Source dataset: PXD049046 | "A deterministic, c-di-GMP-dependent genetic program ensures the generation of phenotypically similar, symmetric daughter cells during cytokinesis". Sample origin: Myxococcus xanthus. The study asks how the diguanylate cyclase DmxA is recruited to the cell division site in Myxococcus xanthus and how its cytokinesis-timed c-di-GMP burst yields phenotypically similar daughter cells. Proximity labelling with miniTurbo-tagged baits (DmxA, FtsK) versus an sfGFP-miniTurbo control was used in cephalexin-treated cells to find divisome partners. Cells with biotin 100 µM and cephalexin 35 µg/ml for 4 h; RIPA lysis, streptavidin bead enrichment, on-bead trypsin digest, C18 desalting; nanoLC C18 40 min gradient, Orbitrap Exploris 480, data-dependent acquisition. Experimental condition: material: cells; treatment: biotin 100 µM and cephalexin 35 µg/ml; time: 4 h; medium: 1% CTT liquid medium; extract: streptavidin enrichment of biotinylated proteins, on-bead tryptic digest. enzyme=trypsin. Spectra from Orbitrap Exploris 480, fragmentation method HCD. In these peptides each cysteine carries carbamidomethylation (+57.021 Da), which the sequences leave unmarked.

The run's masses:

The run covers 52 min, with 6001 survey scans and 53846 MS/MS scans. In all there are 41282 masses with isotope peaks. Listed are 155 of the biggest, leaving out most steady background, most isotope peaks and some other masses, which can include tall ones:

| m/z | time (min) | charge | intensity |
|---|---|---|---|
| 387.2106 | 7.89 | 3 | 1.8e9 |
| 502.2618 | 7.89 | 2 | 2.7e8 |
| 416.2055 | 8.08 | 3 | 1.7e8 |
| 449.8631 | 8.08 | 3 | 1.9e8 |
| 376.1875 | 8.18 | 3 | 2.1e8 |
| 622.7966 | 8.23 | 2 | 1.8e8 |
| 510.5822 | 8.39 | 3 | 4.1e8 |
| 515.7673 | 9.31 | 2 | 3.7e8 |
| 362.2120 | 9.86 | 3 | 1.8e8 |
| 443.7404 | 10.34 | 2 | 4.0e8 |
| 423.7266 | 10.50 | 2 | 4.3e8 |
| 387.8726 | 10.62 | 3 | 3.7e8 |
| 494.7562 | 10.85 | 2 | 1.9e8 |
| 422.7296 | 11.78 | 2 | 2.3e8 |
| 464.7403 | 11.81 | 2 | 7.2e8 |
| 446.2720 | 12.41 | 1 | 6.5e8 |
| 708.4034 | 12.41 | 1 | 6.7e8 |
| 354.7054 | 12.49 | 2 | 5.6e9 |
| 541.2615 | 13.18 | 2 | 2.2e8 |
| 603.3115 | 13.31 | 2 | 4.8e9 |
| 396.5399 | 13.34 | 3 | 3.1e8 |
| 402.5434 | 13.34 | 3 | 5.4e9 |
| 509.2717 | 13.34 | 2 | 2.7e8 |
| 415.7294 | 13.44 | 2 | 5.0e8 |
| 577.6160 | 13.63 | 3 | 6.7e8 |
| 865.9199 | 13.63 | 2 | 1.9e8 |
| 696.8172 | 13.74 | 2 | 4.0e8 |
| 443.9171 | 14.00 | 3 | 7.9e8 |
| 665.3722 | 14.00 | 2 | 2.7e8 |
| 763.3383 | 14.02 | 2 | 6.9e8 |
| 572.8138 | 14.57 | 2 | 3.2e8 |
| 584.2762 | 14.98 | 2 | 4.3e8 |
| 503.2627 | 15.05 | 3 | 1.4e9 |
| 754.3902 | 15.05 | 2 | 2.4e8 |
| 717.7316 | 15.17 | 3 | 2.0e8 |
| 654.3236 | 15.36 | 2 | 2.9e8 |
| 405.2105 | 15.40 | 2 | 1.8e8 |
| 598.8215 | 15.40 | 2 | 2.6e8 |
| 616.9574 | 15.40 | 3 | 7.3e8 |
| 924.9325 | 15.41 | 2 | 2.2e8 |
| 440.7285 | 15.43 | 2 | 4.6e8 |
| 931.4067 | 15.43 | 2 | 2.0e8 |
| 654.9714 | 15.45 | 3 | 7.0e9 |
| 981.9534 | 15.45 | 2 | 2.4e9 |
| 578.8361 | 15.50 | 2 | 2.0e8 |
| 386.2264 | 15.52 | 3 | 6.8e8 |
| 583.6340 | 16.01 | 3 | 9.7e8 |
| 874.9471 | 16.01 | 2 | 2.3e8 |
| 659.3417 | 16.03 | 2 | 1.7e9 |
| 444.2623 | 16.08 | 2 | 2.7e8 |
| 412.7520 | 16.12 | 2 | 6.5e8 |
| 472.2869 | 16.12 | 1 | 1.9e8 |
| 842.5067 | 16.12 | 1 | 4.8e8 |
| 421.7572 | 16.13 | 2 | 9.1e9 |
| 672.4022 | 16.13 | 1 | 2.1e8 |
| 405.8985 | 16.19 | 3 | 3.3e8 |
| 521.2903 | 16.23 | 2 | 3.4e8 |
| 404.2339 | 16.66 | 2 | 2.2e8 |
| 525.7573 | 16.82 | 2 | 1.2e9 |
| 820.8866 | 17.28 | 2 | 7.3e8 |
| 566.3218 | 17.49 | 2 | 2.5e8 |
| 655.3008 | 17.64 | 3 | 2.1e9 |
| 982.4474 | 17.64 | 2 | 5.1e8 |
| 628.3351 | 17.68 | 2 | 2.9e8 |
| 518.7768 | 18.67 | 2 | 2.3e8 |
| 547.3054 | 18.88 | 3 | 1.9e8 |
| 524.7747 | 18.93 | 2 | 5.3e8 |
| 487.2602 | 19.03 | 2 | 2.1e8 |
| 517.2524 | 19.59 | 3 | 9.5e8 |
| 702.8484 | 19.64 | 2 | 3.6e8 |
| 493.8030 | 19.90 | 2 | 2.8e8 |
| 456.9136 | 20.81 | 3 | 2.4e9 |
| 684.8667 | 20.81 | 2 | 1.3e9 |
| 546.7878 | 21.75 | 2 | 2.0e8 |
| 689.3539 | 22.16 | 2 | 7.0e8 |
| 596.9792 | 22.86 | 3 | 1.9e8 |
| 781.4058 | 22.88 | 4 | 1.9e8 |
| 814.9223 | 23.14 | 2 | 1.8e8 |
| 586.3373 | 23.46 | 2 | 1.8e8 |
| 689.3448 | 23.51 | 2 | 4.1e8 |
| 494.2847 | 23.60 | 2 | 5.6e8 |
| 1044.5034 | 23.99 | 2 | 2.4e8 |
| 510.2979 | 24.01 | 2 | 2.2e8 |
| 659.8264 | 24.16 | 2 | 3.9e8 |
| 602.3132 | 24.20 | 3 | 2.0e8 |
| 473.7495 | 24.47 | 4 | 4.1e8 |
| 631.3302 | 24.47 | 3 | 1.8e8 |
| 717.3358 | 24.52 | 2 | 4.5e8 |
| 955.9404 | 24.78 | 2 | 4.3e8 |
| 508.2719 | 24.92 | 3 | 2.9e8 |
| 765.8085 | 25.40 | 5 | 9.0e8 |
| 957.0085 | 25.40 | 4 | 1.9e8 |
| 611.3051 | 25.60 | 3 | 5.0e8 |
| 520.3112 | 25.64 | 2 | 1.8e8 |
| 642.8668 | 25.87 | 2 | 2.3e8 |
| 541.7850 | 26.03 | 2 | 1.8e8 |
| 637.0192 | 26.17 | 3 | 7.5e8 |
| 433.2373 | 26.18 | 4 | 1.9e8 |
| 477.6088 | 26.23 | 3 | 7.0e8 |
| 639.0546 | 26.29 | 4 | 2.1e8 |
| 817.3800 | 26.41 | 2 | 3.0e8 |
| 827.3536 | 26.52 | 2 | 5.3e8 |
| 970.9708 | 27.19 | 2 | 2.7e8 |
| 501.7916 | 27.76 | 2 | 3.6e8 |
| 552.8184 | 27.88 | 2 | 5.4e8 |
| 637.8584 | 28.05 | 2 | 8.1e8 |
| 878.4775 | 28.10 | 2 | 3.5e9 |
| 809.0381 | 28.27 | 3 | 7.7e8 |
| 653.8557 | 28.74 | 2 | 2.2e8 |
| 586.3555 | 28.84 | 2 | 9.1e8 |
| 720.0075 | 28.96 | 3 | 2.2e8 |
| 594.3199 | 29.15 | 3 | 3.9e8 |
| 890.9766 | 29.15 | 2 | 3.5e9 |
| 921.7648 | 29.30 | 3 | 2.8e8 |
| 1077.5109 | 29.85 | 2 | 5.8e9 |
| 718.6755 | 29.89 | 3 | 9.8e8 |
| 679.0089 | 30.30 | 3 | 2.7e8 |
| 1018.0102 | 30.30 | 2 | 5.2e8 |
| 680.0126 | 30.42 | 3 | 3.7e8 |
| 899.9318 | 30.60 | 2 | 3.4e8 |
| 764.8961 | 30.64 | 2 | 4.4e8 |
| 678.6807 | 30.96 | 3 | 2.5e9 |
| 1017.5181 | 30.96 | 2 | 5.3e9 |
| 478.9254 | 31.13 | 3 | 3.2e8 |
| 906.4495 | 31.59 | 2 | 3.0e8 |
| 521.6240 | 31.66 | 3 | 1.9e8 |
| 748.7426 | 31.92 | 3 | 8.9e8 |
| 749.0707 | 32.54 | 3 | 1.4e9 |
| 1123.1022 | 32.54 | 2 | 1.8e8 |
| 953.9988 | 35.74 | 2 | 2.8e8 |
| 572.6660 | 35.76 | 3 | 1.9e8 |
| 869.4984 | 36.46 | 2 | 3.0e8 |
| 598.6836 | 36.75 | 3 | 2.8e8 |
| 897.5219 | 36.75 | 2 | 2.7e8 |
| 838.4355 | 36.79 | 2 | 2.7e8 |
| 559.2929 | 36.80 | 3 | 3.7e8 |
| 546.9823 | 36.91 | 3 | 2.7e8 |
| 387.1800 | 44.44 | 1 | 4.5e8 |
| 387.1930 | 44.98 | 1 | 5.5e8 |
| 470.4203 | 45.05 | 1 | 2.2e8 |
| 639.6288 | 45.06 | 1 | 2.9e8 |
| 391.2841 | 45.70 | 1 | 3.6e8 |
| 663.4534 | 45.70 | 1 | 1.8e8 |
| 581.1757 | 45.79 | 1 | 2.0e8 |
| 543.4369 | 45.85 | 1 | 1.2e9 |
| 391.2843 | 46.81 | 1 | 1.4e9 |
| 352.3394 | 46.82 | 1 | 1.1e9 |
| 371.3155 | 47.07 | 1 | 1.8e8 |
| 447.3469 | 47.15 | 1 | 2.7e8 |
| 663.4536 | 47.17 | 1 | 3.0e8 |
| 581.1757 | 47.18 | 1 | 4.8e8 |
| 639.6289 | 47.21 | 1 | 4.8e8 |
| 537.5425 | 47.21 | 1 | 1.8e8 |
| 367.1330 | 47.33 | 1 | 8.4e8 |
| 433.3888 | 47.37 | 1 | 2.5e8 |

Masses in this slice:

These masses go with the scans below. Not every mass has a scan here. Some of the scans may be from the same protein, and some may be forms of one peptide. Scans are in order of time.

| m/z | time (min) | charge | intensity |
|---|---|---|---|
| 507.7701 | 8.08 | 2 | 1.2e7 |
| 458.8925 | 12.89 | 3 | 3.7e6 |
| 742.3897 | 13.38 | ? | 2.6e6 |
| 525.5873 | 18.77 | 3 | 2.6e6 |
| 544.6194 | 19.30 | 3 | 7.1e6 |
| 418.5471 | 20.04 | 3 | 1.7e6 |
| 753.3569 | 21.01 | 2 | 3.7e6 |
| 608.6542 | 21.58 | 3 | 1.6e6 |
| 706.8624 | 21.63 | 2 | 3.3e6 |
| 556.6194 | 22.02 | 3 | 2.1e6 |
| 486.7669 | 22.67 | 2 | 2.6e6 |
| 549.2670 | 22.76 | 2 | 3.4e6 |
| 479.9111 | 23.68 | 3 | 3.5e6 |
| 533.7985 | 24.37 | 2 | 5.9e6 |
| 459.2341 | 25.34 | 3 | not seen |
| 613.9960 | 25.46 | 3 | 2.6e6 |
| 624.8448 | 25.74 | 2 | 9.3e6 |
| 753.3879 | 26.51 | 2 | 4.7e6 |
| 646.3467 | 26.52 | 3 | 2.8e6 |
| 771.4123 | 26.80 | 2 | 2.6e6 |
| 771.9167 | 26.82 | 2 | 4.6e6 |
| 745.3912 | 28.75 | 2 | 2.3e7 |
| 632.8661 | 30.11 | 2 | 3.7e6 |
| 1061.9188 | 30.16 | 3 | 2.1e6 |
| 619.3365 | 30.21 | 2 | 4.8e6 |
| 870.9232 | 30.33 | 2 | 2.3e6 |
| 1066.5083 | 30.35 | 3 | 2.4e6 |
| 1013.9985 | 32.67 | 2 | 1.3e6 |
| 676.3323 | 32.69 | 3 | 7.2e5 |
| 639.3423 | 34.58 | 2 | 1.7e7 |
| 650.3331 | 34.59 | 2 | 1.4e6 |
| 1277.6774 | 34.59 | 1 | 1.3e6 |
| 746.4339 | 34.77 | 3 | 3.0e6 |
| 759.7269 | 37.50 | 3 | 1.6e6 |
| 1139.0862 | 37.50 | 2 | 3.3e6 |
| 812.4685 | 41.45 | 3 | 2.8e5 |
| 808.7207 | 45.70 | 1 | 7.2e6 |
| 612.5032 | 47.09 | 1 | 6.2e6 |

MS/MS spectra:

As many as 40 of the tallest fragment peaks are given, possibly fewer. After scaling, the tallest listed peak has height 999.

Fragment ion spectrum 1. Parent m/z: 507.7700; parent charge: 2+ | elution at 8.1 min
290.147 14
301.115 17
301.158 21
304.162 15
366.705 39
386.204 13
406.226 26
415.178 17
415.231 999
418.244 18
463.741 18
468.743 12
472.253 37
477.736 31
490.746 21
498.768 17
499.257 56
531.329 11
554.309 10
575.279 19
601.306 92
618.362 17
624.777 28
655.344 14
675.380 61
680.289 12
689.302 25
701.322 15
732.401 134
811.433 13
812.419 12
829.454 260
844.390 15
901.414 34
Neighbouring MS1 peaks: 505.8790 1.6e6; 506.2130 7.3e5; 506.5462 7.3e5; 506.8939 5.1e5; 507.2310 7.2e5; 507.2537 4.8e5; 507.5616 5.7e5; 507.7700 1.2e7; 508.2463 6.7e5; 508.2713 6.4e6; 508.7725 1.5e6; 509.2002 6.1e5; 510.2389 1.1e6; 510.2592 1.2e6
Likeliest peptide: ANPGGSIKDR
Confidence in the match: 0.99
Fragment ions: {"290.15": "y_2 +DR", "418.24": "y_3 +K", "531.33": "y_4 +I", "618.36": "y_5 +S", "675.38": "y_6 +G", "732.40": "y_7 +G", "366.71": "y_7 2+", "829.45": "y_8 +P", "415.23": "y_8 2+", "472.25": "y_9 2+ +N", "406.23": "y_8-H2O 2+", "463.74": "y_9-NH3 2+", "498.77": "precursor-H2O 2+", "499.26": "precursor-NH3 2+"}

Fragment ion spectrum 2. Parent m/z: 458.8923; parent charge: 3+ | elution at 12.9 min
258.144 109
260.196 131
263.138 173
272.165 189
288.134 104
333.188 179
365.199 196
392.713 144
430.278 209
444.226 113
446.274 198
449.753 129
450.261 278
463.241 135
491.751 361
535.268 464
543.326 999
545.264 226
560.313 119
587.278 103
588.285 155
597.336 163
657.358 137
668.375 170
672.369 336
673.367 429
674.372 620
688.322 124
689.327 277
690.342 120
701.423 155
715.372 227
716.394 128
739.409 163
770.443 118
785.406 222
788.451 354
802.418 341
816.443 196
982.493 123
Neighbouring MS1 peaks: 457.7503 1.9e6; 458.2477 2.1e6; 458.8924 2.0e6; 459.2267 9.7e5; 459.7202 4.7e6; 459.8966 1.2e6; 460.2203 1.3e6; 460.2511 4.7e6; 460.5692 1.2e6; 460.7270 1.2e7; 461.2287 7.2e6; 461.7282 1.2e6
Likeliest peptide: GTFSGGEAAHIEAK
Confidence in the match: 0.90
Fragment ions: {"597.34": "y_5", "668.38": "y_6 +A", "739.41": "y_7 +A", "463.24": "y_9 2+ +GE", "982.49": "y_10 +G", "491.75": "y_10 2+", "535.27": "y_11 2+ +S", "288.13": "b_3-H2O"}
Apparently also in the isolation window: DMEPIGTR (2+, m/z 459.72): y_3 333.19, y_4 446.27, y_5 543.33, y_6 672.37

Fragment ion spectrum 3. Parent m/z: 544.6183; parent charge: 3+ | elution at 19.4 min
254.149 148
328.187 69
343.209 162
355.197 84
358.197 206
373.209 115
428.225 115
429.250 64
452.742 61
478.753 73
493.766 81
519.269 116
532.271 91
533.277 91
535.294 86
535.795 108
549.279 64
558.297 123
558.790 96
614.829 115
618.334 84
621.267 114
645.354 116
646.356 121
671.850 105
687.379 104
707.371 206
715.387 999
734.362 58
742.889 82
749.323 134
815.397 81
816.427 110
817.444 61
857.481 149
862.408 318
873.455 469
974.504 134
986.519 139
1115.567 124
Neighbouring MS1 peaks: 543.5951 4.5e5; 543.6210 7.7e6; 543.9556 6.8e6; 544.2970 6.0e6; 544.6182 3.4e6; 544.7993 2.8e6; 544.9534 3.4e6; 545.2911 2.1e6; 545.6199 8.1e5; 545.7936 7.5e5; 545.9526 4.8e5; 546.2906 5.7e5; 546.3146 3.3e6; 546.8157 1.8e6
Likeliest peptide: FAANIEEGLESKPAR
Confidence in the match: 0.99
Fragment ions: {"343.21": "y_3 +PAR", "687.38": "y_6 +ESK", "857.48": "y_8 +GL", "429.25": "y_8 2+", "986.52": "y_9 +E", "493.77": "y_9 2+", "1115.57": "y_10 +E", "614.83": "y_11 2+ +I", "671.85": "y_12 2+ +N", "707.37": "y_13 2+ +A", "742.89": "y_14 2+ +A", "549.28": "y_10-H2O 2+", "816.43": "precursor 2+"}

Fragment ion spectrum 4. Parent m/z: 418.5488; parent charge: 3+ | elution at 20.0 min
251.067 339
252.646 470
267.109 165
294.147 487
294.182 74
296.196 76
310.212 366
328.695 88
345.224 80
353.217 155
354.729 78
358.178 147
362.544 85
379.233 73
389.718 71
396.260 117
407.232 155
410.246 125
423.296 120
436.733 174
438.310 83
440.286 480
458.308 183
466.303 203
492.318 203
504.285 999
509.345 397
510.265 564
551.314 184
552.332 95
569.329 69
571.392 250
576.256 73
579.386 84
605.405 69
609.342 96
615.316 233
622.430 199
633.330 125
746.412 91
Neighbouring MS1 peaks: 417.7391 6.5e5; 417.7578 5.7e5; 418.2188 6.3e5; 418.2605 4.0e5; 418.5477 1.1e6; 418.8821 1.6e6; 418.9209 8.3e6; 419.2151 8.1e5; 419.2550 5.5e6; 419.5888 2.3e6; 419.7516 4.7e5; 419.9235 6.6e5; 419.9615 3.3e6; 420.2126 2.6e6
Likeliest peptide: SFFTDEVPRR
Confidence in the match: 0.90
Fragment ions: {"328.70": "y_5 2+", "436.73": "y_7 2+ +TD", "510.27": "y_8 2+ +F"}
Apparently also in the isolation window: AKPVLLEPIM(ox)K (3+, m/z 418.92): y_2 294.15, b_4 396.26, y_3 407.23, y_4 504.29, b_5 509.35, b_6 622.43, y_5 633.33, y_6 746.41

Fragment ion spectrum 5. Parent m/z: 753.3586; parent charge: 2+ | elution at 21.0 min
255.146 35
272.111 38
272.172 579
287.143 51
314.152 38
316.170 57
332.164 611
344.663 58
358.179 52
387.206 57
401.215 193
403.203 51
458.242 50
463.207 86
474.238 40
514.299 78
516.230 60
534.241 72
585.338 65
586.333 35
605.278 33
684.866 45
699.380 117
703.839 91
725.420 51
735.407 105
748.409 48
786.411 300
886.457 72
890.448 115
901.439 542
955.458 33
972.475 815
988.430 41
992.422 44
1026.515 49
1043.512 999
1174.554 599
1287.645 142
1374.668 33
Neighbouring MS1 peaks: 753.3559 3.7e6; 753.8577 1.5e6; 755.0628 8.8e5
Likeliest peptide: SMLMAADSNAIEPR
Confidence in the match: 0.99
Fragment ions: {"272.17": "y_2 +PR", "401.22": "y_3 +E", "514.30": "y_4 +I", "585.34": "y_5 +A", "699.38": "y_6 +N", "786.41": "y_7 +S", "901.44": "y_8 +D", "972.48": "y_9 +A", "1043.51": "y_10 +A", "1174.55": "y_11 +M", "1287.65": "y_12 +L", "332.16": "b_3 +SML", "463.21": "b_4 +M", "534.24": "b_5 +A", "605.28": "b_6 +A", "992.42": "b_10", "255.15": "y_2-NH3", "314.15": "b_3-H2O", "516.23": "b_5-H2O", "316.17": "int. LMA", "387.21": "int. LMAA"}

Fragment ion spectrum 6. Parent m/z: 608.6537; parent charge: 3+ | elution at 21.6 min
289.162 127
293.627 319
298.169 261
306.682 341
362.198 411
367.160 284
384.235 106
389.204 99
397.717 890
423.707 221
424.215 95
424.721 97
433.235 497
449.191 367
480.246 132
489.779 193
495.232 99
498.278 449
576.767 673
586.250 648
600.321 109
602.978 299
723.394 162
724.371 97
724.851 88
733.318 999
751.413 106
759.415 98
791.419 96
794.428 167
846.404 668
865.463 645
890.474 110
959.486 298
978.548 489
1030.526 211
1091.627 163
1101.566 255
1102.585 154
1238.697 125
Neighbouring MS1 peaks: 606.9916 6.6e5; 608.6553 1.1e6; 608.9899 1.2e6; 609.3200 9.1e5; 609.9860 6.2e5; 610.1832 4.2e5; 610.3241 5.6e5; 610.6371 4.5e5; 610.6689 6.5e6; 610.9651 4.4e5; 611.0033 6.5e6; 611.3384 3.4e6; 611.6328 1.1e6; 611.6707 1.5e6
Likeliest peptide: RVQNPQAALLFHCGGR
Confidence in the match: 0.99
Fragment ions: {"289.16": "y_3 +GGR", "449.19": "y_4 +C", "586.25": "y_5 +H", "293.63": "y_5 2+", "733.32": "y_6 +F", "367.16": "y_6 2+", "846.40": "y_7 +L", "423.71": "y_7 2+", "959.49": "y_8 +L", "480.25": "y_8 2+", "1030.53": "y_9 +A", "1101.57": "y_10 +A", "384.24": "b_3 +RVQ", "498.28": "b_4 +N", "298.17": "b_5 2+ +P", "723.39": "b_6 +Q", "362.20": "b_6 2+", "794.43": "b_7 +A", "397.72": "b_7 2+", "865.46": "b_8 +A", "433.24": "b_8 2+", "978.55": "b_9 +L", "489.78": "b_9 2+", "1091.63": "b_10 +L", "1238.70": "b_11 +F", "389.20": "b_7-NH3 2+", "424.72": "b_8-NH3 2+", "602.98": "precursor-NH3 3+"}

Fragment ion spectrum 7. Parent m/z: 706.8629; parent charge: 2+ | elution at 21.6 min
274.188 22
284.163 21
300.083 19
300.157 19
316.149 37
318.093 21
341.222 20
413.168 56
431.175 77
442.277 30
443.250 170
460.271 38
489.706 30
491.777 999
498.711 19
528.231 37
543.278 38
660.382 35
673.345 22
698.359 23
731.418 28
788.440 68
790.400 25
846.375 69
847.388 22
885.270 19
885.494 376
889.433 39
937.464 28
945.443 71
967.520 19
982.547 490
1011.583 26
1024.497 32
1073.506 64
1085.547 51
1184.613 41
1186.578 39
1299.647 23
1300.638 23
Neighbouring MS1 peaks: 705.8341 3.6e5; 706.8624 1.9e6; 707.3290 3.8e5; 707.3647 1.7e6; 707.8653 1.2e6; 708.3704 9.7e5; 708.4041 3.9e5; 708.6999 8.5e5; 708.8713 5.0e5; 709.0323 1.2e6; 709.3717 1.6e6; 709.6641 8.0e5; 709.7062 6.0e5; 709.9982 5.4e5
Likeliest peptide: IDSDPPGATVWVR
Confidence in the match: 0.99
Fragment ions: {"274.19": "y_2 +VR", "460.27": "y_3 +W", "660.38": "y_5 +TV", "731.42": "y_6 +A", "788.44": "y_7 +G", "885.49": "y_8 +P", "443.25": "y_8 2+", "982.55": "y_9 +P", "491.78": "y_9 2+", "1184.61": "y_11 +SD", "1299.65": "y_12 +D", "316.15": "b_3 +IDS", "431.18": "b_4 +D", "528.23": "b_5 +P", "413.17": "b_4-H2O", "698.36": "precursor-NH3 2+", "300.08": "int. DSD-H2O", "318.09": "int. DSD"}

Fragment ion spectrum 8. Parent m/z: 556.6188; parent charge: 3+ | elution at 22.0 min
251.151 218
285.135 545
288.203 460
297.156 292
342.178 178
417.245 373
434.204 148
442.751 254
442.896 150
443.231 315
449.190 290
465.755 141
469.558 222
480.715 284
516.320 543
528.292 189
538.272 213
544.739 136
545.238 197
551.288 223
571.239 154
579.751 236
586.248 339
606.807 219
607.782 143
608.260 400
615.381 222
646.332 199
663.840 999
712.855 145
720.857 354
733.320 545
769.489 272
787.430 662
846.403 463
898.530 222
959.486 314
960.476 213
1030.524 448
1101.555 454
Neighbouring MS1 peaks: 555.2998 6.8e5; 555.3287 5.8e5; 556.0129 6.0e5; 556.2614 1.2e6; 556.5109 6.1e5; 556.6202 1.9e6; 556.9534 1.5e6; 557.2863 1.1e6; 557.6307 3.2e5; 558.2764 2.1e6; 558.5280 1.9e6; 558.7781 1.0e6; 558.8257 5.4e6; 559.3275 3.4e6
Against scan 6, this peptide measures about 156.10 Da lighter. Shared peaks include that scan's y_4, y_5, y_6, y_7, y_8, y_9 and y_10. Moved by the same mass: that scan's b_4 to 342.18 (b_3 here).
Likeliest peptide: VQNPQAALLFHCGGR
Confidence in the match: 0.99
Fragment ions: {"449.19": "y_4", "586.25": "y_5 +H", "733.32": "y_6 +F", "846.40": "y_7 +L", "959.49": "y_8 +L", "1030.52": "y_9 +A", "1101.56": "y_10 +A", "551.29": "y_10 2+", "663.84": "y_12 2+ +PQ", "442.90": "y_12 3+", "720.86": "y_13 2+ +N", "342.18": "b_3 +VQN", "606.81": "y_11-NH3 2+", "297.16": "int. PQA"}

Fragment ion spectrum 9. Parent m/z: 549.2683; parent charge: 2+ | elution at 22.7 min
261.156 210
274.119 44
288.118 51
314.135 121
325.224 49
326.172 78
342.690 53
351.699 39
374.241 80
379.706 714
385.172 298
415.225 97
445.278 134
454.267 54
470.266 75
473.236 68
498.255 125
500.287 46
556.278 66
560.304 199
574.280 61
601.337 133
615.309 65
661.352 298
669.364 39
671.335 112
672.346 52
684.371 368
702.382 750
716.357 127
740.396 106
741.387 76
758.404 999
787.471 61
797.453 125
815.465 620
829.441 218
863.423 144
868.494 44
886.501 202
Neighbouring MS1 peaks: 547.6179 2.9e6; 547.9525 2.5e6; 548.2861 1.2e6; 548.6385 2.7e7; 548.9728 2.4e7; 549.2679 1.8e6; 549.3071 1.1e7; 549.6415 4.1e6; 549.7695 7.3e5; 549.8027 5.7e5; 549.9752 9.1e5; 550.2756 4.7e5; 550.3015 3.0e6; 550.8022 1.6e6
Likeliest peptide: SFFTDEVPR
Confidence in the match: 0.90
Fragment ions: {"500.29": "y_4", "615.31": "y_5 +D", "716.36": "y_6 +T", "863.42": "y_7 +F"}
Apparently also in the isolation window: KPVEFTIAPTDAINK (3+, m/z 548.64): y_2 261.16, b_3 325.22, y_3 374.24, y_4 445.28, b_4 454.27, y_5 560.30, b_5 601.34, y_6 661.35, b_6 702.38, y_7 758.40, b_7 815.47, y_8 829.44, b_8 886.50

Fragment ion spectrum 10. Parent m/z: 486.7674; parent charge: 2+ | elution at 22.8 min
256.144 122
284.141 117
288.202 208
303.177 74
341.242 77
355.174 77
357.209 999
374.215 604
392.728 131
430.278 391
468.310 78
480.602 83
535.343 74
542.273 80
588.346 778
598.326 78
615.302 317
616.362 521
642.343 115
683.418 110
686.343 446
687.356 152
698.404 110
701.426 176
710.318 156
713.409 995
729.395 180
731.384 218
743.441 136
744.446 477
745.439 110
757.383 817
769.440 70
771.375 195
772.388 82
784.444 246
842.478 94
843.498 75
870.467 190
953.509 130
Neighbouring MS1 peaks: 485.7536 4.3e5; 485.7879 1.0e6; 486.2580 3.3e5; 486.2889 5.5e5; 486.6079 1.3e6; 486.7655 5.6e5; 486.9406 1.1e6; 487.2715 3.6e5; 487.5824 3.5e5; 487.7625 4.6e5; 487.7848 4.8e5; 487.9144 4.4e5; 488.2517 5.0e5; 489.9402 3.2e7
Likeliest peptide: TSAPWAALR
Confidence in the match: 0.99
Fragment ions: {"288.20": "y_2 +LR", "430.28": "y_4 +AA", "616.36": "y_5 +W", "713.41": "y_6 +P", "357.21": "y_6 2+", "784.44": "y_7 +A", "392.73": "y_7 2+"}
Apparently also in the isolation window: TRELDAALTLAQR (3+, m/z 486.61): y_2 303.18, y_3 374.22, y_5 588.35, y_6 701.43, b_7 757.38, b_8 870.47

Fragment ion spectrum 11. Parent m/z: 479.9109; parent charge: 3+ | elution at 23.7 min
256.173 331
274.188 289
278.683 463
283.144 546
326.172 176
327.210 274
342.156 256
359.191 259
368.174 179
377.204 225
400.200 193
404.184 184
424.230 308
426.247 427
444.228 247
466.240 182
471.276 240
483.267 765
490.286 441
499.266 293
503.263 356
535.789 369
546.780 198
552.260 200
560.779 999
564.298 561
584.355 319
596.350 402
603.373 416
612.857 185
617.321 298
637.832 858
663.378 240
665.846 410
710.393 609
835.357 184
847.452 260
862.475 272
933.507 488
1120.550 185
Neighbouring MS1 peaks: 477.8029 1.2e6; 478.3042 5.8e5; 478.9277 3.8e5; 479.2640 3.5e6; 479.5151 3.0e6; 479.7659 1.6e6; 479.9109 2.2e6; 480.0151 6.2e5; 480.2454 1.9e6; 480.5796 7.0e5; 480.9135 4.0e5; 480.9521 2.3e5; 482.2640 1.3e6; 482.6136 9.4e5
Likeliest peptide: YFGHACVLLETK
Confidence in the match: 0.99
Fragment ions: {"377.20": "y_3 +ETK", "490.29": "y_4 +L", "603.37": "y_5 +L", "862.48": "y_7 +CV", "933.51": "y_8 +A", "535.79": "y_9 2+ +H", "564.30": "y_10 2+ +G", "637.83": "y_11 2+ +F", "835.36": "b_7", "359.19": "y_3-H2O", "283.14": "a_2", "342.16": "int. FGH", "444.23": "int. ACVL"}
Apparently also in the isolation window: IKGWVPIDGTHNLGPGPR (4+, m/z 479.26): y_4 426.25, y_5 483.27, b_5 584.36, y_6 596.35, y_7 710.39, y_8 847.45, y_11 1120.55

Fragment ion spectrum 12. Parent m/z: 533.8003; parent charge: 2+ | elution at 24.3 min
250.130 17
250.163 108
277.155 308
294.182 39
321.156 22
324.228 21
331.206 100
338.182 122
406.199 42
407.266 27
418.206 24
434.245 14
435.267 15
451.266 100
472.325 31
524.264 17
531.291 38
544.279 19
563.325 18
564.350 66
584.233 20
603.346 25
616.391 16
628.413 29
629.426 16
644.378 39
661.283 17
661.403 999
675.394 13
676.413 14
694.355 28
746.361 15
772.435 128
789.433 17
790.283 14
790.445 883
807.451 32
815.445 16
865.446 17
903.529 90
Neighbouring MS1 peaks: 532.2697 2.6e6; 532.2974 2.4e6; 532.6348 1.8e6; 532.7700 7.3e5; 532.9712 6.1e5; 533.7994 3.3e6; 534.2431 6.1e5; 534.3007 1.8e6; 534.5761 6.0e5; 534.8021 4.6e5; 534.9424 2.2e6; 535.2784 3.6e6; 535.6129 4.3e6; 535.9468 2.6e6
Likeliest peptide: YIEPLLYR
Confidence in the match: 0.99
Fragment ions: {"338.18": "y_2 +YR", "451.27": "y_3 +L", "564.35": "y_4 +L", "661.40": "y_5 +P", "331.21": "y_5 2+", "790.45": "y_6 +E", "903.53": "y_7 +I", "277.16": "b_2 +YI", "406.20": "b_3 +E", "321.16": "y_2-NH3", "644.38": "y_5-NH3", "772.44": "y_6-H2O", "324.23": "int. PLL"}

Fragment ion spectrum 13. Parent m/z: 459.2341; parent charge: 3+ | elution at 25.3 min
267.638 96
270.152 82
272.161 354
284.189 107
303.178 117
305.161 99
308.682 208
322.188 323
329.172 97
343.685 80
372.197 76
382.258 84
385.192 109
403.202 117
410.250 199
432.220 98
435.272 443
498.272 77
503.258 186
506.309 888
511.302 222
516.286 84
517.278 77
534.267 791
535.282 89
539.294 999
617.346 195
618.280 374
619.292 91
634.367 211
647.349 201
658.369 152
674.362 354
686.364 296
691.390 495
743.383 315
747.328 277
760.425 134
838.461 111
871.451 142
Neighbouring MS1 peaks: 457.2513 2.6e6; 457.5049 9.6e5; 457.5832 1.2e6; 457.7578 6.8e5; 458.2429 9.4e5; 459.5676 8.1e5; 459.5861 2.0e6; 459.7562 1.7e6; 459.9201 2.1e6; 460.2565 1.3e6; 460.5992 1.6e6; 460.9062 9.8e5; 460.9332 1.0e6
Likeliest peptide: IALSMIEDAEQR
Confidence in the match: 0.90
Fragment ions: {"303.18": "y_2 +QR", "432.22": "y_3 +E", "503.26": "y_4 +A", "618.28": "y_5 +D", "747.33": "y_6 +E", "516.29": "b_5", "498.27": "b_5-H2O"}

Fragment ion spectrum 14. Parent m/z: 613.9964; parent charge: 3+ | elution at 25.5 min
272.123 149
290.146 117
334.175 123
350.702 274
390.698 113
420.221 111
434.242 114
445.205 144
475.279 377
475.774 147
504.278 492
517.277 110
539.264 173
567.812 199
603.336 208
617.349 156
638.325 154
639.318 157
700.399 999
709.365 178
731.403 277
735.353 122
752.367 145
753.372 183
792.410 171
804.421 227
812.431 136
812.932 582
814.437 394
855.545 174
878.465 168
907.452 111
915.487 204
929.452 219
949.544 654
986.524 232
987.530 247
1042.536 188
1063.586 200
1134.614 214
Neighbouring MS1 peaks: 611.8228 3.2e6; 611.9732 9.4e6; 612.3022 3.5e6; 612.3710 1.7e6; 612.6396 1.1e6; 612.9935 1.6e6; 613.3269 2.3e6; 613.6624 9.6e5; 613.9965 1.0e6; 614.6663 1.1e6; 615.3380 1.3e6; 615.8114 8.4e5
Likeliest peptide: LMQSFVANPDVHVAALK
Confidence in the match: 0.90
Fragment ions: {"949.54": "y_9", "475.28": "y_9 2+", "1063.59": "y_10 +N", "1134.61": "y_11 +A", "567.81": "y_11 2+", "617.35": "y_12 2+ +V"}
Apparently also in the isolation window: VNPPACLVATNPVTLDR (3+, m/z 612.99): y_2 290.15, y_4 504.28, y_6 700.40, y_7 814.44, y_8 915.49, y_9 986.52

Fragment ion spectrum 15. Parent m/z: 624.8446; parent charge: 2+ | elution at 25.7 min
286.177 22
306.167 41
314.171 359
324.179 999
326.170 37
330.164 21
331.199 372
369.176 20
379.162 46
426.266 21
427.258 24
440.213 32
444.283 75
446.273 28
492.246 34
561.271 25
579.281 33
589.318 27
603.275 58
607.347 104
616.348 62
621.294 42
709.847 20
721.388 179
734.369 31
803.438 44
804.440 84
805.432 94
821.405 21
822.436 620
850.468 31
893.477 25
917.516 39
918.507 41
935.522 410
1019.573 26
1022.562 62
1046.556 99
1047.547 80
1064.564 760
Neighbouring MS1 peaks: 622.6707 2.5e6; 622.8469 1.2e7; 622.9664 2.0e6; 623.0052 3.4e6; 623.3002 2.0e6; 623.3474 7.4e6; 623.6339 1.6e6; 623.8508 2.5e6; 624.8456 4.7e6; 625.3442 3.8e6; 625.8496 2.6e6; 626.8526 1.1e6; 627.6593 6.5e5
Likeliest peptide: AIEITNYLSPK
Confidence in the match: 0.99
Fragment ions: {"331.20": "y_3 +SPK", "444.28": "y_4 +L", "607.35": "y_5 +Y", "721.39": "y_6 +N", "822.44": "y_7 +T", "935.52": "y_8 +I", "1064.56": "y_9 +E", "314.17": "b_3 +AIE", "427.26": "b_4 +I", "917.52": "y_8-H2O", "1046.56": "y_9-H2O", "1047.55": "y_9-NH3", "286.18": "a_3", "379.16": "int. TNY", "492.25": "int. ITNY"}

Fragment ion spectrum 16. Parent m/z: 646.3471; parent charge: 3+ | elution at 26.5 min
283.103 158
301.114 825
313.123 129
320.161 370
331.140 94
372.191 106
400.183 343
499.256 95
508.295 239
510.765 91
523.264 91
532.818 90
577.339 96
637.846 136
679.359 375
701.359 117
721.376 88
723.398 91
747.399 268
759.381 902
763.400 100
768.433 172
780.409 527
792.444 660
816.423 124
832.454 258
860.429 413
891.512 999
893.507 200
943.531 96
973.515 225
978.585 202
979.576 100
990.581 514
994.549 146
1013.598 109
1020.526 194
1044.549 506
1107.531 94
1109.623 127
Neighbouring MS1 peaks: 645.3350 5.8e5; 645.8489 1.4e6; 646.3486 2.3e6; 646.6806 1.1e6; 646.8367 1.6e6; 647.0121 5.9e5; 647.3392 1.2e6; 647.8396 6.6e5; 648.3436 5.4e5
Likeliest peptide: MKVNN(deam)ILETIGNTPHVR
Confidence in the match: 0.45
Also possible: MKVN(deam)NILETIGNTPHVR, probability 0.40
Fragment ions, taking the likeliest candidate: {"508.30": "y_4", "723.40": "y_6 +NT", "780.41": "y_7 +G", "893.51": "y_8 +I", "994.55": "y_9 +T", "701.36": "b_6", "1044.55": "b_9 +LET", "763.40": "y_7-NH3"}

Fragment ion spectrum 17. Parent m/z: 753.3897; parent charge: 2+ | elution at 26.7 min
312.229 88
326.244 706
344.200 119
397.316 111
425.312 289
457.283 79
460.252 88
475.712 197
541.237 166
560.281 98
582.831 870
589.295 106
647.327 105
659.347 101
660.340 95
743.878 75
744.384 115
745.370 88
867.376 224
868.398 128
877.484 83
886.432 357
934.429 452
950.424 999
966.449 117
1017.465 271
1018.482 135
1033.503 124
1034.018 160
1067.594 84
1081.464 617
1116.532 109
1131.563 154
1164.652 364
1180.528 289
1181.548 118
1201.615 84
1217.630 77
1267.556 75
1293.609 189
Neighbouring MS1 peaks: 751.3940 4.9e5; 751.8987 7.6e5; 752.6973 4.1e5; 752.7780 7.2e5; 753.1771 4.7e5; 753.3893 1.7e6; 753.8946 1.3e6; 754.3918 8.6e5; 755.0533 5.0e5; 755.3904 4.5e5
Likeliest peptide: LVLVMPESM(ox)SVER
Confidence in the match: 0.85
Also possible: LVLVM(ox)PESMSVER, probability 0.05
Fragment ions, taking the likeliest candidate: {"950.42": "y_8", "475.71": "y_8 2+", "1081.46": "y_9 +M", "541.24": "y_9 2+", "1180.53": "y_10 +V", "1293.61": "y_11 +L", "326.24": "b_3 +LVL", "425.31": "b_4 +V", "1017.47": "y_9-CH4SO", "1116.53": "y_10-CH4SO", "397.32": "a_4", "744.38": "precursor-H2O 2+", "312.23": "int. VLV", "344.20": "int. LVM"}

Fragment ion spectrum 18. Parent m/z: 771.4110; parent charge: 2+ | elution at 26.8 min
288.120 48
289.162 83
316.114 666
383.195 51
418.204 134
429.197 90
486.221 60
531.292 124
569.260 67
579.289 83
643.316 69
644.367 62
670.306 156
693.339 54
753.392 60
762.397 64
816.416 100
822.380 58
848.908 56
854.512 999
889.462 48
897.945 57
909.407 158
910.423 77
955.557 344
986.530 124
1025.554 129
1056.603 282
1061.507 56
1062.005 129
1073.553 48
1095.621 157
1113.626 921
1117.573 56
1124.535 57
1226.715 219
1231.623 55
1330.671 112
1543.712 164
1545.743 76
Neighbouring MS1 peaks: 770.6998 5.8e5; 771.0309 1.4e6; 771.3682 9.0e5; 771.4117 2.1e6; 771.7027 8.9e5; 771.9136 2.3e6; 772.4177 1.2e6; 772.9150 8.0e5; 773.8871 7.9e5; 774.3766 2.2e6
Likeliest peptide: DAELGTTPLLLENR
Confidence in the match: 0.99
Fragment ions: {"289.16": "y_2 +NR", "418.20": "y_3 +E", "531.29": "y_4 +L", "644.37": "y_5 +L", "854.51": "y_7 +PL", "955.56": "y_8 +T", "1056.60": "y_9 +T", "1113.63": "y_10 +G", "1226.72": "y_11 +L", "316.11": "b_3 +DAE", "429.20": "b_4 +L", "486.22": "b_5 +G", "1095.62": "y_10-H2O", "569.26": "b_6-H2O", "670.31": "b_7-H2O", "288.12": "a_3", "762.40": "precursor-H2O 2+"}
Apparently also in the isolation window: TSGAEAIHPGYGFLSENADFAR (3+, m/z 770.69): y_5 579.29, y_7 822.38, y_8 909.41, y_14 1543.71

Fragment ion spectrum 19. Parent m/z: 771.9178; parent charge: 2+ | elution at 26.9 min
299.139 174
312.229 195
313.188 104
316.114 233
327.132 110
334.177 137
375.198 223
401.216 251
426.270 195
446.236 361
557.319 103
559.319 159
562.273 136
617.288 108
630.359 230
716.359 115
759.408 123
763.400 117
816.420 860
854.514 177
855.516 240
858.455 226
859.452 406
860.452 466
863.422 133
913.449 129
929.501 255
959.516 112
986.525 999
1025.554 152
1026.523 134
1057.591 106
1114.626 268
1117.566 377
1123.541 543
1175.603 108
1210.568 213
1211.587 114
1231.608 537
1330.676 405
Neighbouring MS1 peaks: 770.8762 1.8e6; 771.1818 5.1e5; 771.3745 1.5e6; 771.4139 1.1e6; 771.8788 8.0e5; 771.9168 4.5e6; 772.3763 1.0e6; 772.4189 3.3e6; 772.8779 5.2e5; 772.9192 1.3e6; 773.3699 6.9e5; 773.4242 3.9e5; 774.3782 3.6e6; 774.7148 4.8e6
Likeliest peptide: IVVNMGLGEALANNK
Confidence in the match: 0.99
Fragment ions: {"375.20": "y_3 +NNK", "446.24": "y_4 +A", "559.32": "y_5 +L", "630.36": "y_6 +A", "816.42": "y_8 +GE", "929.50": "y_9 +L", "986.53": "y_10 +G", "1117.57": "y_11 +M", "1231.61": "y_12 +N", "1330.68": "y_13 +V", "312.23": "b_3 +IVV", "426.27": "b_4 +N", "763.40": "precursor-NH3 2+", "313.19": "int. VVN"}
Apparently also in the isolation window: GYLSPYFVTDPER (2+, m/z 772.38): b_3 334.18, y_3 401.22, y_5 617.29, y_6 716.36, y_7 863.42, y_9 1123.54, y_10 1210.57

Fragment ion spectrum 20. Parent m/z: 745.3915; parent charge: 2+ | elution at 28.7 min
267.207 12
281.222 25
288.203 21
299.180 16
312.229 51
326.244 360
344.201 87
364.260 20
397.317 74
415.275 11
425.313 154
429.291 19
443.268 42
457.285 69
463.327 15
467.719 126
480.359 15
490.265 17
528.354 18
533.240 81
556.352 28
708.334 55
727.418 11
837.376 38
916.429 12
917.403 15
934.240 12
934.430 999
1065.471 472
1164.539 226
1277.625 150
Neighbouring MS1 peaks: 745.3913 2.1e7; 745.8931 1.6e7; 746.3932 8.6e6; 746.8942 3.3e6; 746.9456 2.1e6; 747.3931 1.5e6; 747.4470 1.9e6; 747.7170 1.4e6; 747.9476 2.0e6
Compared with scan 17, the neutral mass is about 16.00 Da lighter. The peaks in common include that scan's b_3 and b_4. Moved by the same mass, divided by the ion's charge: that scan's y_8 to 934.43, y_8 2+ to 467.72, y_9 to 1065.47, y_9 2+ to 533.24, y_10 to 1164.54.
Likeliest peptide: LVLVMPESMSVER
Confidence in the match: 0.99
Fragment ions: {"490.27": "y_4", "708.33": "y_6 +SM", "837.38": "y_7 +E", "934.43": "y_8 +P", "467.72": "y_8 2+", "1065.47": "y_9 +M", "533.24": "y_9 2+", "1164.54": "y_10 +V", "1277.63": "y_11 +L", "326.24": "b_3 +LVL", "425.31": "b_4 +V", "556.35": "b_5 +M", "917.40": "y_8-NH3", "397.32": "a_4", "528.35": "a_5", "312.23": "int. VLV", "344.20": "int. LVM", "443.27": "int. VLVM"}

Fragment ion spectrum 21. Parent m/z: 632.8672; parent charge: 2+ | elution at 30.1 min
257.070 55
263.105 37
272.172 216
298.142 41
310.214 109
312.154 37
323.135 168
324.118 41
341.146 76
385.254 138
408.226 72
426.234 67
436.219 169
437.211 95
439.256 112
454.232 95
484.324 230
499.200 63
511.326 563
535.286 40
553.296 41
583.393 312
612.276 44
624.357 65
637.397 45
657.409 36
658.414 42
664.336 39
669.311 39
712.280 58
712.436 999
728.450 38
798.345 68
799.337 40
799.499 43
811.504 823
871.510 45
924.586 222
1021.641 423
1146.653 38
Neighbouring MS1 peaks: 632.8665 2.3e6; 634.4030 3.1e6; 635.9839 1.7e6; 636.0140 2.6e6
Likeliest peptide: ENPLVEVVLPR
Confidence in the match: 0.99
Fragment ions: {"272.17": "y_2 +PR", "385.25": "y_3 +L", "484.32": "y_4 +V", "583.39": "y_5 +V", "712.44": "y_6 +E", "811.50": "y_7 +V", "924.59": "y_8 +L", "1021.64": "y_9 +P", "511.33": "y_9 2+", "341.15": "b_3 +ENP", "454.23": "b_4 +L", "553.30": "b_5 +V", "323.14": "b_3-H2O", "324.12": "b_3-NH3", "436.22": "b_4-H2O", "535.29": "b_5-H2O", "664.34": "b_6-H2O", "426.23": "a_4", "624.36": "precursor-NH3 2+", "310.21": "int. PLV", "439.26": "int. PLVE", "637.40": "int. PLVEVV"}

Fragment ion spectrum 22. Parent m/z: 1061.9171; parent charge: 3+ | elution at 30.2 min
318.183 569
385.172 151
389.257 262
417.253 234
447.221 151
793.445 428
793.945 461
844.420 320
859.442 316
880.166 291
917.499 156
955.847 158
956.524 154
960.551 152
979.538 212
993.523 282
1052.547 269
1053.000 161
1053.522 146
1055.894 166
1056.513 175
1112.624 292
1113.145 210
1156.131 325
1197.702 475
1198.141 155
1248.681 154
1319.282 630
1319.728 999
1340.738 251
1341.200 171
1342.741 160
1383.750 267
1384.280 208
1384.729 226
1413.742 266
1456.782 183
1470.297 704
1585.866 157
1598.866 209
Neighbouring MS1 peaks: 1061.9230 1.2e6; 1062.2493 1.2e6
Likeliest peptide: VFAVEPTKSPVISGGQPGPHPIQGIGAGFIPK with an M+1 precursor
Confidence in the match: 0.90
Fragment ions: {"1197.70": "y_12", "1585.87": "y_16", "793.45": "y_16 2+", "1112.62": "y_23 2+", "1156.13": "y_24 2+ +S", "1383.75": "y_28 2+", "979.54": "y_30 3+ +AV", "318.18": "b_3 +VFA", "417.25": "b_4 +V", "993.52": "b_20 2+", "1413.74": "b_29 2+", "1470.30": "b_30 2+ +I", "389.26": "a_4", "1055.89": "precursor-NH3 3+", "447.22": "int. FAVE", "793.95": "y_16 2+ iso1"}

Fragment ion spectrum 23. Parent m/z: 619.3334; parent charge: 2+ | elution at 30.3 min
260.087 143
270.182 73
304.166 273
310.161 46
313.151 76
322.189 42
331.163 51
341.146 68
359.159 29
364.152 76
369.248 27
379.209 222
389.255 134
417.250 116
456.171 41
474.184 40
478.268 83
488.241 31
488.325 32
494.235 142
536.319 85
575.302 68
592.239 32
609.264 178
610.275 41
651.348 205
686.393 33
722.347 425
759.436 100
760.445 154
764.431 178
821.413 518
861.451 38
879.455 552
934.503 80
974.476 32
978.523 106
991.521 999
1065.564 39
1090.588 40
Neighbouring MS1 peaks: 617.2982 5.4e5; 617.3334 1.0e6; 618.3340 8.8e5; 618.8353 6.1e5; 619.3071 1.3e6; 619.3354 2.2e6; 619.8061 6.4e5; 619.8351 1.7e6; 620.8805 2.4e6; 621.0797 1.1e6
Likeliest peptide: FVGLVIDDGFR
Confidence in the match: 0.99
Fragment ions: {"322.19": "y_2 +FR", "379.21": "y_3 +G", "494.24": "y_4 +D", "609.26": "y_5 +D", "722.35": "y_6 +I", "821.41": "y_7 +V", "934.50": "y_8 +L", "991.52": "y_9 +G", "1090.59": "y_10 +V", "304.17": "b_3 +FVG", "417.25": "b_4 +L", "592.24": "y_5-NH3", "389.26": "a_4", "270.18": "int. VGL", "369.25": "int. VGLV"}

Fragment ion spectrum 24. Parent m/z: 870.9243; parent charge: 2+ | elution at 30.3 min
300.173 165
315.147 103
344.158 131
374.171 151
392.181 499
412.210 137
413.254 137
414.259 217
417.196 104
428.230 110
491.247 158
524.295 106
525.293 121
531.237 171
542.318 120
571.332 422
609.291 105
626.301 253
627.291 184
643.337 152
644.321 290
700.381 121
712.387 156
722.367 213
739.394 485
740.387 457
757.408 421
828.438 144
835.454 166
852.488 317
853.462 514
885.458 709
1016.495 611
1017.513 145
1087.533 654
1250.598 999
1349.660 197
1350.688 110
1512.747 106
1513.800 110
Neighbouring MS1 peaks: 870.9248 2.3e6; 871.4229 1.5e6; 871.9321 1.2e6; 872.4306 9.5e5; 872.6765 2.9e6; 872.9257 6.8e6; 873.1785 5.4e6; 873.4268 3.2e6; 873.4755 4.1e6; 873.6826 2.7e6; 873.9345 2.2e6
Likeliest peptide: EVYVYAMGQEPWLR
Confidence in the match: 0.99
Fragment ions: {"571.33": "y_4", "700.38": "y_5 +E", "828.44": "y_6 +Q", "885.46": "y_7 +G", "1016.50": "y_8 +M", "1087.53": "y_9 +A", "1250.60": "y_10 +Y", "1349.66": "y_11 +V", "1512.75": "y_12 +Y", "392.18": "b_3 +EVY", "491.25": "b_4 +V", "374.17": "b_3-H2O"}

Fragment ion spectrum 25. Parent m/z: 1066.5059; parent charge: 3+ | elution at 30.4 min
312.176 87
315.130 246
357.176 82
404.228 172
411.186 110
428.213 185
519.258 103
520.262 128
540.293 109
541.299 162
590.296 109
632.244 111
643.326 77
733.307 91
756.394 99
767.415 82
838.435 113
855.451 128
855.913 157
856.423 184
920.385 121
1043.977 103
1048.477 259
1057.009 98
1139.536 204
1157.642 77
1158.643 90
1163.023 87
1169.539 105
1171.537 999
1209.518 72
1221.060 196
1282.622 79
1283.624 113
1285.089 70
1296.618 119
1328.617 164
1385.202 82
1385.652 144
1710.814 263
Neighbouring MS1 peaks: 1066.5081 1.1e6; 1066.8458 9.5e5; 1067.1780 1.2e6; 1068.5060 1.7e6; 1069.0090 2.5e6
Likeliest peptide: ANELLSQVPNSWM(ox)PQQFENEANIEVHR with an M+1 precursor
Confidence in the match: 0.75
Also possible: ANELLSQVPNSW(ox)MPQQFENEANIEVHR with an M+1 precursor, probability 0.15
Fragment ions, taking the likeliest candidate: {"312.18": "y_2 +HR", "540.29": "y_4 +EV", "767.42": "y_6 +NI", "1710.81": "y_14", "855.91": "y_14 2+", "1171.54": "y_19 2+", "1221.06": "y_20 2+ +V", "1285.09": "y_21 2+ +Q", "1328.62": "y_22 2+ +S", "315.13": "b_3 +ANE", "428.21": "b_4 +L", "541.30": "b_5 +L", "756.39": "b_7 +SQ", "855.45": "b_8 +V", "1139.54": "y_19-CH4SO 2+", "1163.02": "y_19-NH3 2+", "1296.62": "y_22-CH4SO 2+", "411.19": "b_4-NH3", "838.44": "b_8-NH3", "357.18": "int. NEL"}

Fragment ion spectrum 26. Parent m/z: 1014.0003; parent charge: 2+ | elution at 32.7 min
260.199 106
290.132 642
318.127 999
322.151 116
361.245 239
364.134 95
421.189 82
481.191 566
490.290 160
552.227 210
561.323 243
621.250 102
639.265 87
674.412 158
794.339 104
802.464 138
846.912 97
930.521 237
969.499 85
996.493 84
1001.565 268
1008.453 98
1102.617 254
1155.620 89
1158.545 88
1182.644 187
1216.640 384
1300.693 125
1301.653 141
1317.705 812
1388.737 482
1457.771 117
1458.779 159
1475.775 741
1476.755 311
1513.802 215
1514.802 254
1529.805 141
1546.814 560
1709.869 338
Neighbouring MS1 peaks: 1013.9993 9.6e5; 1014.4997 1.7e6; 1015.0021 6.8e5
Likeliest peptide: MWYASATNTAQQLAETLK
Confidence in the match: 0.99
Fragment ions: {"260.20": "y_2 +LK", "361.25": "y_3 +T", "490.29": "y_4 +E", "561.32": "y_5 +A", "674.41": "y_6 +L", "802.46": "y_7 +Q", "930.52": "y_8 +Q", "1001.57": "y_9 +A", "1102.62": "y_10 +T", "1216.64": "y_11 +N", "1317.71": "y_12 +T", "1388.74": "y_13 +A", "1475.78": "y_14 +S", "1546.81": "y_15 +A", "1709.87": "y_16 +Y", "318.13": "b_2 +MW", "481.19": "b_3 +Y", "552.23": "b_4 +A", "639.27": "b_5 +S", "1300.69": "y_12-NH3", "1457.77": "y_14-H2O", "1529.81": "y_15-NH3", "846.91": "y_16-NH3 2+", "621.25": "b_5-H2O", "290.13": "a_2", "421.19": "int. WYA", "1458.78": "y_14-H2O iso1"}

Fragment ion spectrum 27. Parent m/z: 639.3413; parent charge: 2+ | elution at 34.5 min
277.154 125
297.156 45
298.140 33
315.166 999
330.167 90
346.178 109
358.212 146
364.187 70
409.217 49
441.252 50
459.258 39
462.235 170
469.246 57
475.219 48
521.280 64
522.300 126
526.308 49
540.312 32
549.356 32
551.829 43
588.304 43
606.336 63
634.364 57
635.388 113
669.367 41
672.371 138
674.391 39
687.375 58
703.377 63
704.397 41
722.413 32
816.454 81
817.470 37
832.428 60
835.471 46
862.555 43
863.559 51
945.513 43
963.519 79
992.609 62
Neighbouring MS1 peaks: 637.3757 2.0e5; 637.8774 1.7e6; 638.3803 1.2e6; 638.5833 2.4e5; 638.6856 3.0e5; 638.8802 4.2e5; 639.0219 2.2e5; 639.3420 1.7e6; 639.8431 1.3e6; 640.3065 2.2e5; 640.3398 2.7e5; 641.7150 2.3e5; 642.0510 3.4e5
Likeliest peptide: YLSIEPLFPAQ
Confidence in the match: 0.99
Fragment ions: {"315.17": "y_3 +PAQ", "462.24": "y_4 +F", "672.37": "y_6 +PL", "277.15": "b_2 +YL", "364.19": "b_3 +S", "816.45": "b_7", "963.52": "b_8 +F", "297.16": "y_3-H2O", "298.14": "y_3-NH3", "346.18": "b_3-H2O", "459.26": "b_4-H2O", "588.30": "b_5-H2O", "945.51": "b_8-H2O", "330.17": "int. SIE", "358.21": "int. PLF"}

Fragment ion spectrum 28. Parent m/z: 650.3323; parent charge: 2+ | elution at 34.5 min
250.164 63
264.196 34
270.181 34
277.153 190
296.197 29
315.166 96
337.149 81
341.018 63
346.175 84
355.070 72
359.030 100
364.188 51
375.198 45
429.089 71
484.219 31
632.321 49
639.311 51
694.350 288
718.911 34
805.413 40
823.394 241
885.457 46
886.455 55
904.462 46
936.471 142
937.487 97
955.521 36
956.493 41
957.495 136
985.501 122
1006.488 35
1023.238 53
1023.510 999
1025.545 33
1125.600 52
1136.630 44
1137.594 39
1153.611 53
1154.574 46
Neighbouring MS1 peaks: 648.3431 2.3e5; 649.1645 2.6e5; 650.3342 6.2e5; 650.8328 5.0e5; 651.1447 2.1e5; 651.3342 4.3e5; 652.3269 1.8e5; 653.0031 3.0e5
Likeliest peptide: unknown

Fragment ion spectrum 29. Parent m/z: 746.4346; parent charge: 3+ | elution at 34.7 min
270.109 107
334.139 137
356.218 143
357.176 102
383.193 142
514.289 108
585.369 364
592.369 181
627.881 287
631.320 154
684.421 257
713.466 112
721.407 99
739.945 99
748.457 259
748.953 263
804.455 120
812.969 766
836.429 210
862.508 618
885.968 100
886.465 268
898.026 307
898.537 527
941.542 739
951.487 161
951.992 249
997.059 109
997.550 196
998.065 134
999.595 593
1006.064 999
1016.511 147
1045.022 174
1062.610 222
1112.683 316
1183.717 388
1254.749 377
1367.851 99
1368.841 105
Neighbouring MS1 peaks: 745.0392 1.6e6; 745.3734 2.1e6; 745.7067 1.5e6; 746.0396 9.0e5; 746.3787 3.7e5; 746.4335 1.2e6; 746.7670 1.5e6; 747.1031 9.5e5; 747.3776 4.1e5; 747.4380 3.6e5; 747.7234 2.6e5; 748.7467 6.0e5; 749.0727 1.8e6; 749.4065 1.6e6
Likeliest peptide: ILESAVEQLAAITGQKPIVTR
Confidence in the match: 0.99
Fragment ions: {"585.37": "y_5", "713.47": "y_6 +K", "898.54": "y_8 +GQ", "999.60": "y_9 +T", "1112.68": "y_10 +I", "1183.72": "y_11 +A", "592.37": "y_11 2+", "1254.75": "y_12 +A", "627.88": "y_12 2+", "1367.85": "y_13 +L", "684.42": "y_13 2+", "748.46": "y_14 2+ +Q", "812.97": "y_15 2+ +E", "862.51": "y_16 2+ +V", "898.03": "y_17 2+ +A", "941.54": "y_18 2+ +S", "1006.06": "y_19 2+ +E", "1062.61": "y_20 2+ +L", "356.22": "b_3 +ILE", "514.29": "b_5 +SA", "739.95": "y_14-NH3 2+", "804.46": "y_15-NH3 2+", "997.06": "y_19-H2O 2+", "997.55": "y_19-NH3 2+", "357.18": "int. VEQ", "748.95": "y_14 2+ iso1"}

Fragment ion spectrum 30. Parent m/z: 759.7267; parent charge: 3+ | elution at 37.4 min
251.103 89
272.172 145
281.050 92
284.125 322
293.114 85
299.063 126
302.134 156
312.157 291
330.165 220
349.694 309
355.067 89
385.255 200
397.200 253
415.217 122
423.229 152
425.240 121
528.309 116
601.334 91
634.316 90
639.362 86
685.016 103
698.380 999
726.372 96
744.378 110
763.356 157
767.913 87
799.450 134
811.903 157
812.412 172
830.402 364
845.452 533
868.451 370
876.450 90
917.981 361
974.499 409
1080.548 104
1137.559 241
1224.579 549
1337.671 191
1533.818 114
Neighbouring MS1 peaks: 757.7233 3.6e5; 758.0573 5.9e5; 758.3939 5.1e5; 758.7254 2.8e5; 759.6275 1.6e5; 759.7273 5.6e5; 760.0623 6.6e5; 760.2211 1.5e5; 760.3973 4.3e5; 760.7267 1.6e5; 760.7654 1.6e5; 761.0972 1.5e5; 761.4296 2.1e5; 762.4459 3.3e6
Likeliest peptide: DVSILTDPVISYEFPTDLPR
Confidence in the match: 0.99
Fragment ions: {"272.17": "y_2 +PR", "385.26": "y_3 +L", "601.33": "y_5 +TD", "698.38": "y_6 +P", "349.69": "y_6 2+", "845.45": "y_7 +F", "423.23": "y_7 2+", "974.50": "y_8 +E", "1137.56": "y_9 +Y", "1224.58": "y_10 +S", "1337.67": "y_11 +I", "302.13": "b_3 +DVS", "415.22": "b_4 +I", "528.31": "b_5 +L", "744.38": "b_7 +TD", "284.13": "b_3-H2O", "726.37": "b_7-H2O", "251.10": "int. SY", "293.11": "int. YE", "312.16": "int. DPV", "330.17": "int. LTD", "425.24": "int. DPVI"}

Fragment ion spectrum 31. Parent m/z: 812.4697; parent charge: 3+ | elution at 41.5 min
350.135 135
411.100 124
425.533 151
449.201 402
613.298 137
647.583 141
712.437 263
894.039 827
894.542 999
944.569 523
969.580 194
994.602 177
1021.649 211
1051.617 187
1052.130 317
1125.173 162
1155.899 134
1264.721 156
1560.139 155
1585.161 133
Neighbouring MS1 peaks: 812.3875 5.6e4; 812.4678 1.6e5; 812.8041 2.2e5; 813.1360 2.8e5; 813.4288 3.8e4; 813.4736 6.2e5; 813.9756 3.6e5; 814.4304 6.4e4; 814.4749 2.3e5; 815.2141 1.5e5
Likeliest peptide: VSFDVTPALLKENPLVEVVLPR
Confidence in the match: 0.90
Fragment ions: {"712.44": "y_6", "1021.65": "y_9 +PLV", "1264.72": "y_11 +EN", "894.04": "y_16 2+", "944.57": "y_17 2+ +T", "1051.62": "y_19 2+ +DV", "449.20": "b_4", "350.14": "int. SFD", "894.54": "y_16 2+ iso1"}

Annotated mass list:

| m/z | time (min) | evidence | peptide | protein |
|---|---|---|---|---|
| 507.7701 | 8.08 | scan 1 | ANPGGSIKDR | cysK |
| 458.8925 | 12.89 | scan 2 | GTFSGGEAAHIEAK | Serine/threonine protein kinase (Q1DAN5) |
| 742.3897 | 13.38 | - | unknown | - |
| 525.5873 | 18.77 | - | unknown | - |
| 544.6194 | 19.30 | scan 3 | FAANIEEGLESKPAR | rplE |
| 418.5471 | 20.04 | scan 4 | SFFTDEVPRR | FIST domain protein (Q4VPT4) |
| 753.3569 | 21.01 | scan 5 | SMLMAADSNAIEPR | MBL fold metallo-hydrolase (A0A7Y4IJB1) |
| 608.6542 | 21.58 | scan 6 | RVQNPQAALLFHCGGR | FIST domain protein (Q4VPT4) |
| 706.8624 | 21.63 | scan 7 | IDSDPPGATVWVR | Serine/threonine protein kinase (Q1DAN5) |
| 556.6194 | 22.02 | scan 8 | VQNPQAALLFHCGGR | FIST domain protein (Q4VPT4) |
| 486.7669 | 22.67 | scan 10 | TSAPWAALR | FIST domain protein (Q4VPT4) |
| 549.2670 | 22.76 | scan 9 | SFFTDEVPR | FIST domain protein (Q4VPT4) |
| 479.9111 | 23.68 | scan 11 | YFGHACVLLETK | MBL fold metallo-hydrolase (A0A7Y4IJB1) |
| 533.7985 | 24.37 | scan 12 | YIEPLLYR | MBL fold metallo-hydrolase (A0A7Y4IJB1) |
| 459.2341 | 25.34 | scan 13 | IALSMIEDAEQR | cysK |
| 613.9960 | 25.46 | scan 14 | LMQSFVANPDVHVAALK | MBL fold metallo-hydrolase (A0A7Y4IJB1) |
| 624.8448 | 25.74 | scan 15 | AIEITNYLSPK | MBL fold metallo-hydrolase (A0A7Y4IJB1) |
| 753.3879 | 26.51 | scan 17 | LVLVMPESM(ox)SVER (site uncertain) | cysK |
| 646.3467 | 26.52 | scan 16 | MKVNN(deam)ILETIGNTPHVR (site uncertain) | cysK |
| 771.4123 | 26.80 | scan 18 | DAELGTTPLLLENR | Serine/threonine protein kinase (Q1DAN5) |
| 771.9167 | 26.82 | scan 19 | IVVNMGLGEALANNK | rplE |
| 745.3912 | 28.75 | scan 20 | LVLVMPESMSVER | cysK |
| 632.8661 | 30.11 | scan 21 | ENPLVEVVLPR | Lipoprotein (Q1CX74) |
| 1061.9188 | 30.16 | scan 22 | VFAVEPTKSPVISGGQPGPHPIQGIGAGFIPK with an M+1 precursor | cysK |
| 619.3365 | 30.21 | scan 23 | FVGLVIDDGFR | FIST domain protein (Q4VPT4) |
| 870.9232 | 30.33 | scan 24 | EVYVYAMGQEPWLR | MBL fold metallo-hydrolase (A0A7Y4IJB1) |
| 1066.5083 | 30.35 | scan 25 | ANELLSQVPNSWM(ox)PQQFENEANIEVHR with an M+1 precursor (site uncertain) | cysK |
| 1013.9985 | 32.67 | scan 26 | MWYASATNTAQQLAETLK | FIST domain protein (Q4VPT4) |
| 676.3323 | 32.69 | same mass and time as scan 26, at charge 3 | MWYASATNTAQQLAETLK | FIST domain protein (Q4VPT4) |
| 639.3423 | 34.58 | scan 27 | YLSIEPLFPAQ | cysK |
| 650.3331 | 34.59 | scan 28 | unknown | - |
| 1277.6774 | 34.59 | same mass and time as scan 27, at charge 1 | YLSIEPLFPAQ | cysK |
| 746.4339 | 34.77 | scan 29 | ILESAVEQLAAITGQKPIVTR | rplE |
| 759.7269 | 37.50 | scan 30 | DVSILTDPVISYEFPTDLPR | MBL fold metallo-hydrolase (A0A7Y4IJB1) |
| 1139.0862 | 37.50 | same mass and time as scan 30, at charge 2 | DVSILTDPVISYEFPTDLPR | MBL fold metallo-hydrolase (A0A7Y4IJB1) |
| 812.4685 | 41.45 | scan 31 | VSFDVTPALLKENPLVEVVLPR | Lipoprotein (Q1CX74) |
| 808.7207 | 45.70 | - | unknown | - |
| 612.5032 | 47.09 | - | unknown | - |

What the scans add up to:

- Scans 1, 13, 16, 17, 20, 22, 25 and 27: 7 peptides of Cysteine synthase (cysK, Q1DC00). These scans cover residues 1-17, 35-56, 88-100, 127-153, 197-228 and 296-306 of its 306 residues.
- Scans 2, 7 and 18: 3 peptides of Serine/threonine protein kinase (MXAN_2059, Q1DAN5). These scans cover residues 507-533 and 553-566 of its 569 residues.
- Scans 3, 19 and 29: 3 peptides of Large ribosomal subunit protein uL5 (rplE, A0A4Y6CCR0). These scans cover residues 27-41 and 72-107 of its 217 residues.
- Scans 4, 6, 8, 9, 10, 23 and 26: 7 peptides of FIST domain protein (Q4VPT4). These scans cover residues 131-141, 197-205 and 312-354 of its 386 residues.
- Scans 5, 11, 12, 14, 15, 24 and 30: 7 peptides of MBL fold metallo-hydrolase (HNV28_16430, A0A7Y4IJB1). These scans cover residues 44-60, 145-152, 253-284, 393-406 and 462-486 of its 529 residues.
- Scans 21 and 31: 2 peptides of Lipoprotein (MXAN_6884, Q1CX74). These scans cover residues 104-125 of its 178 residues.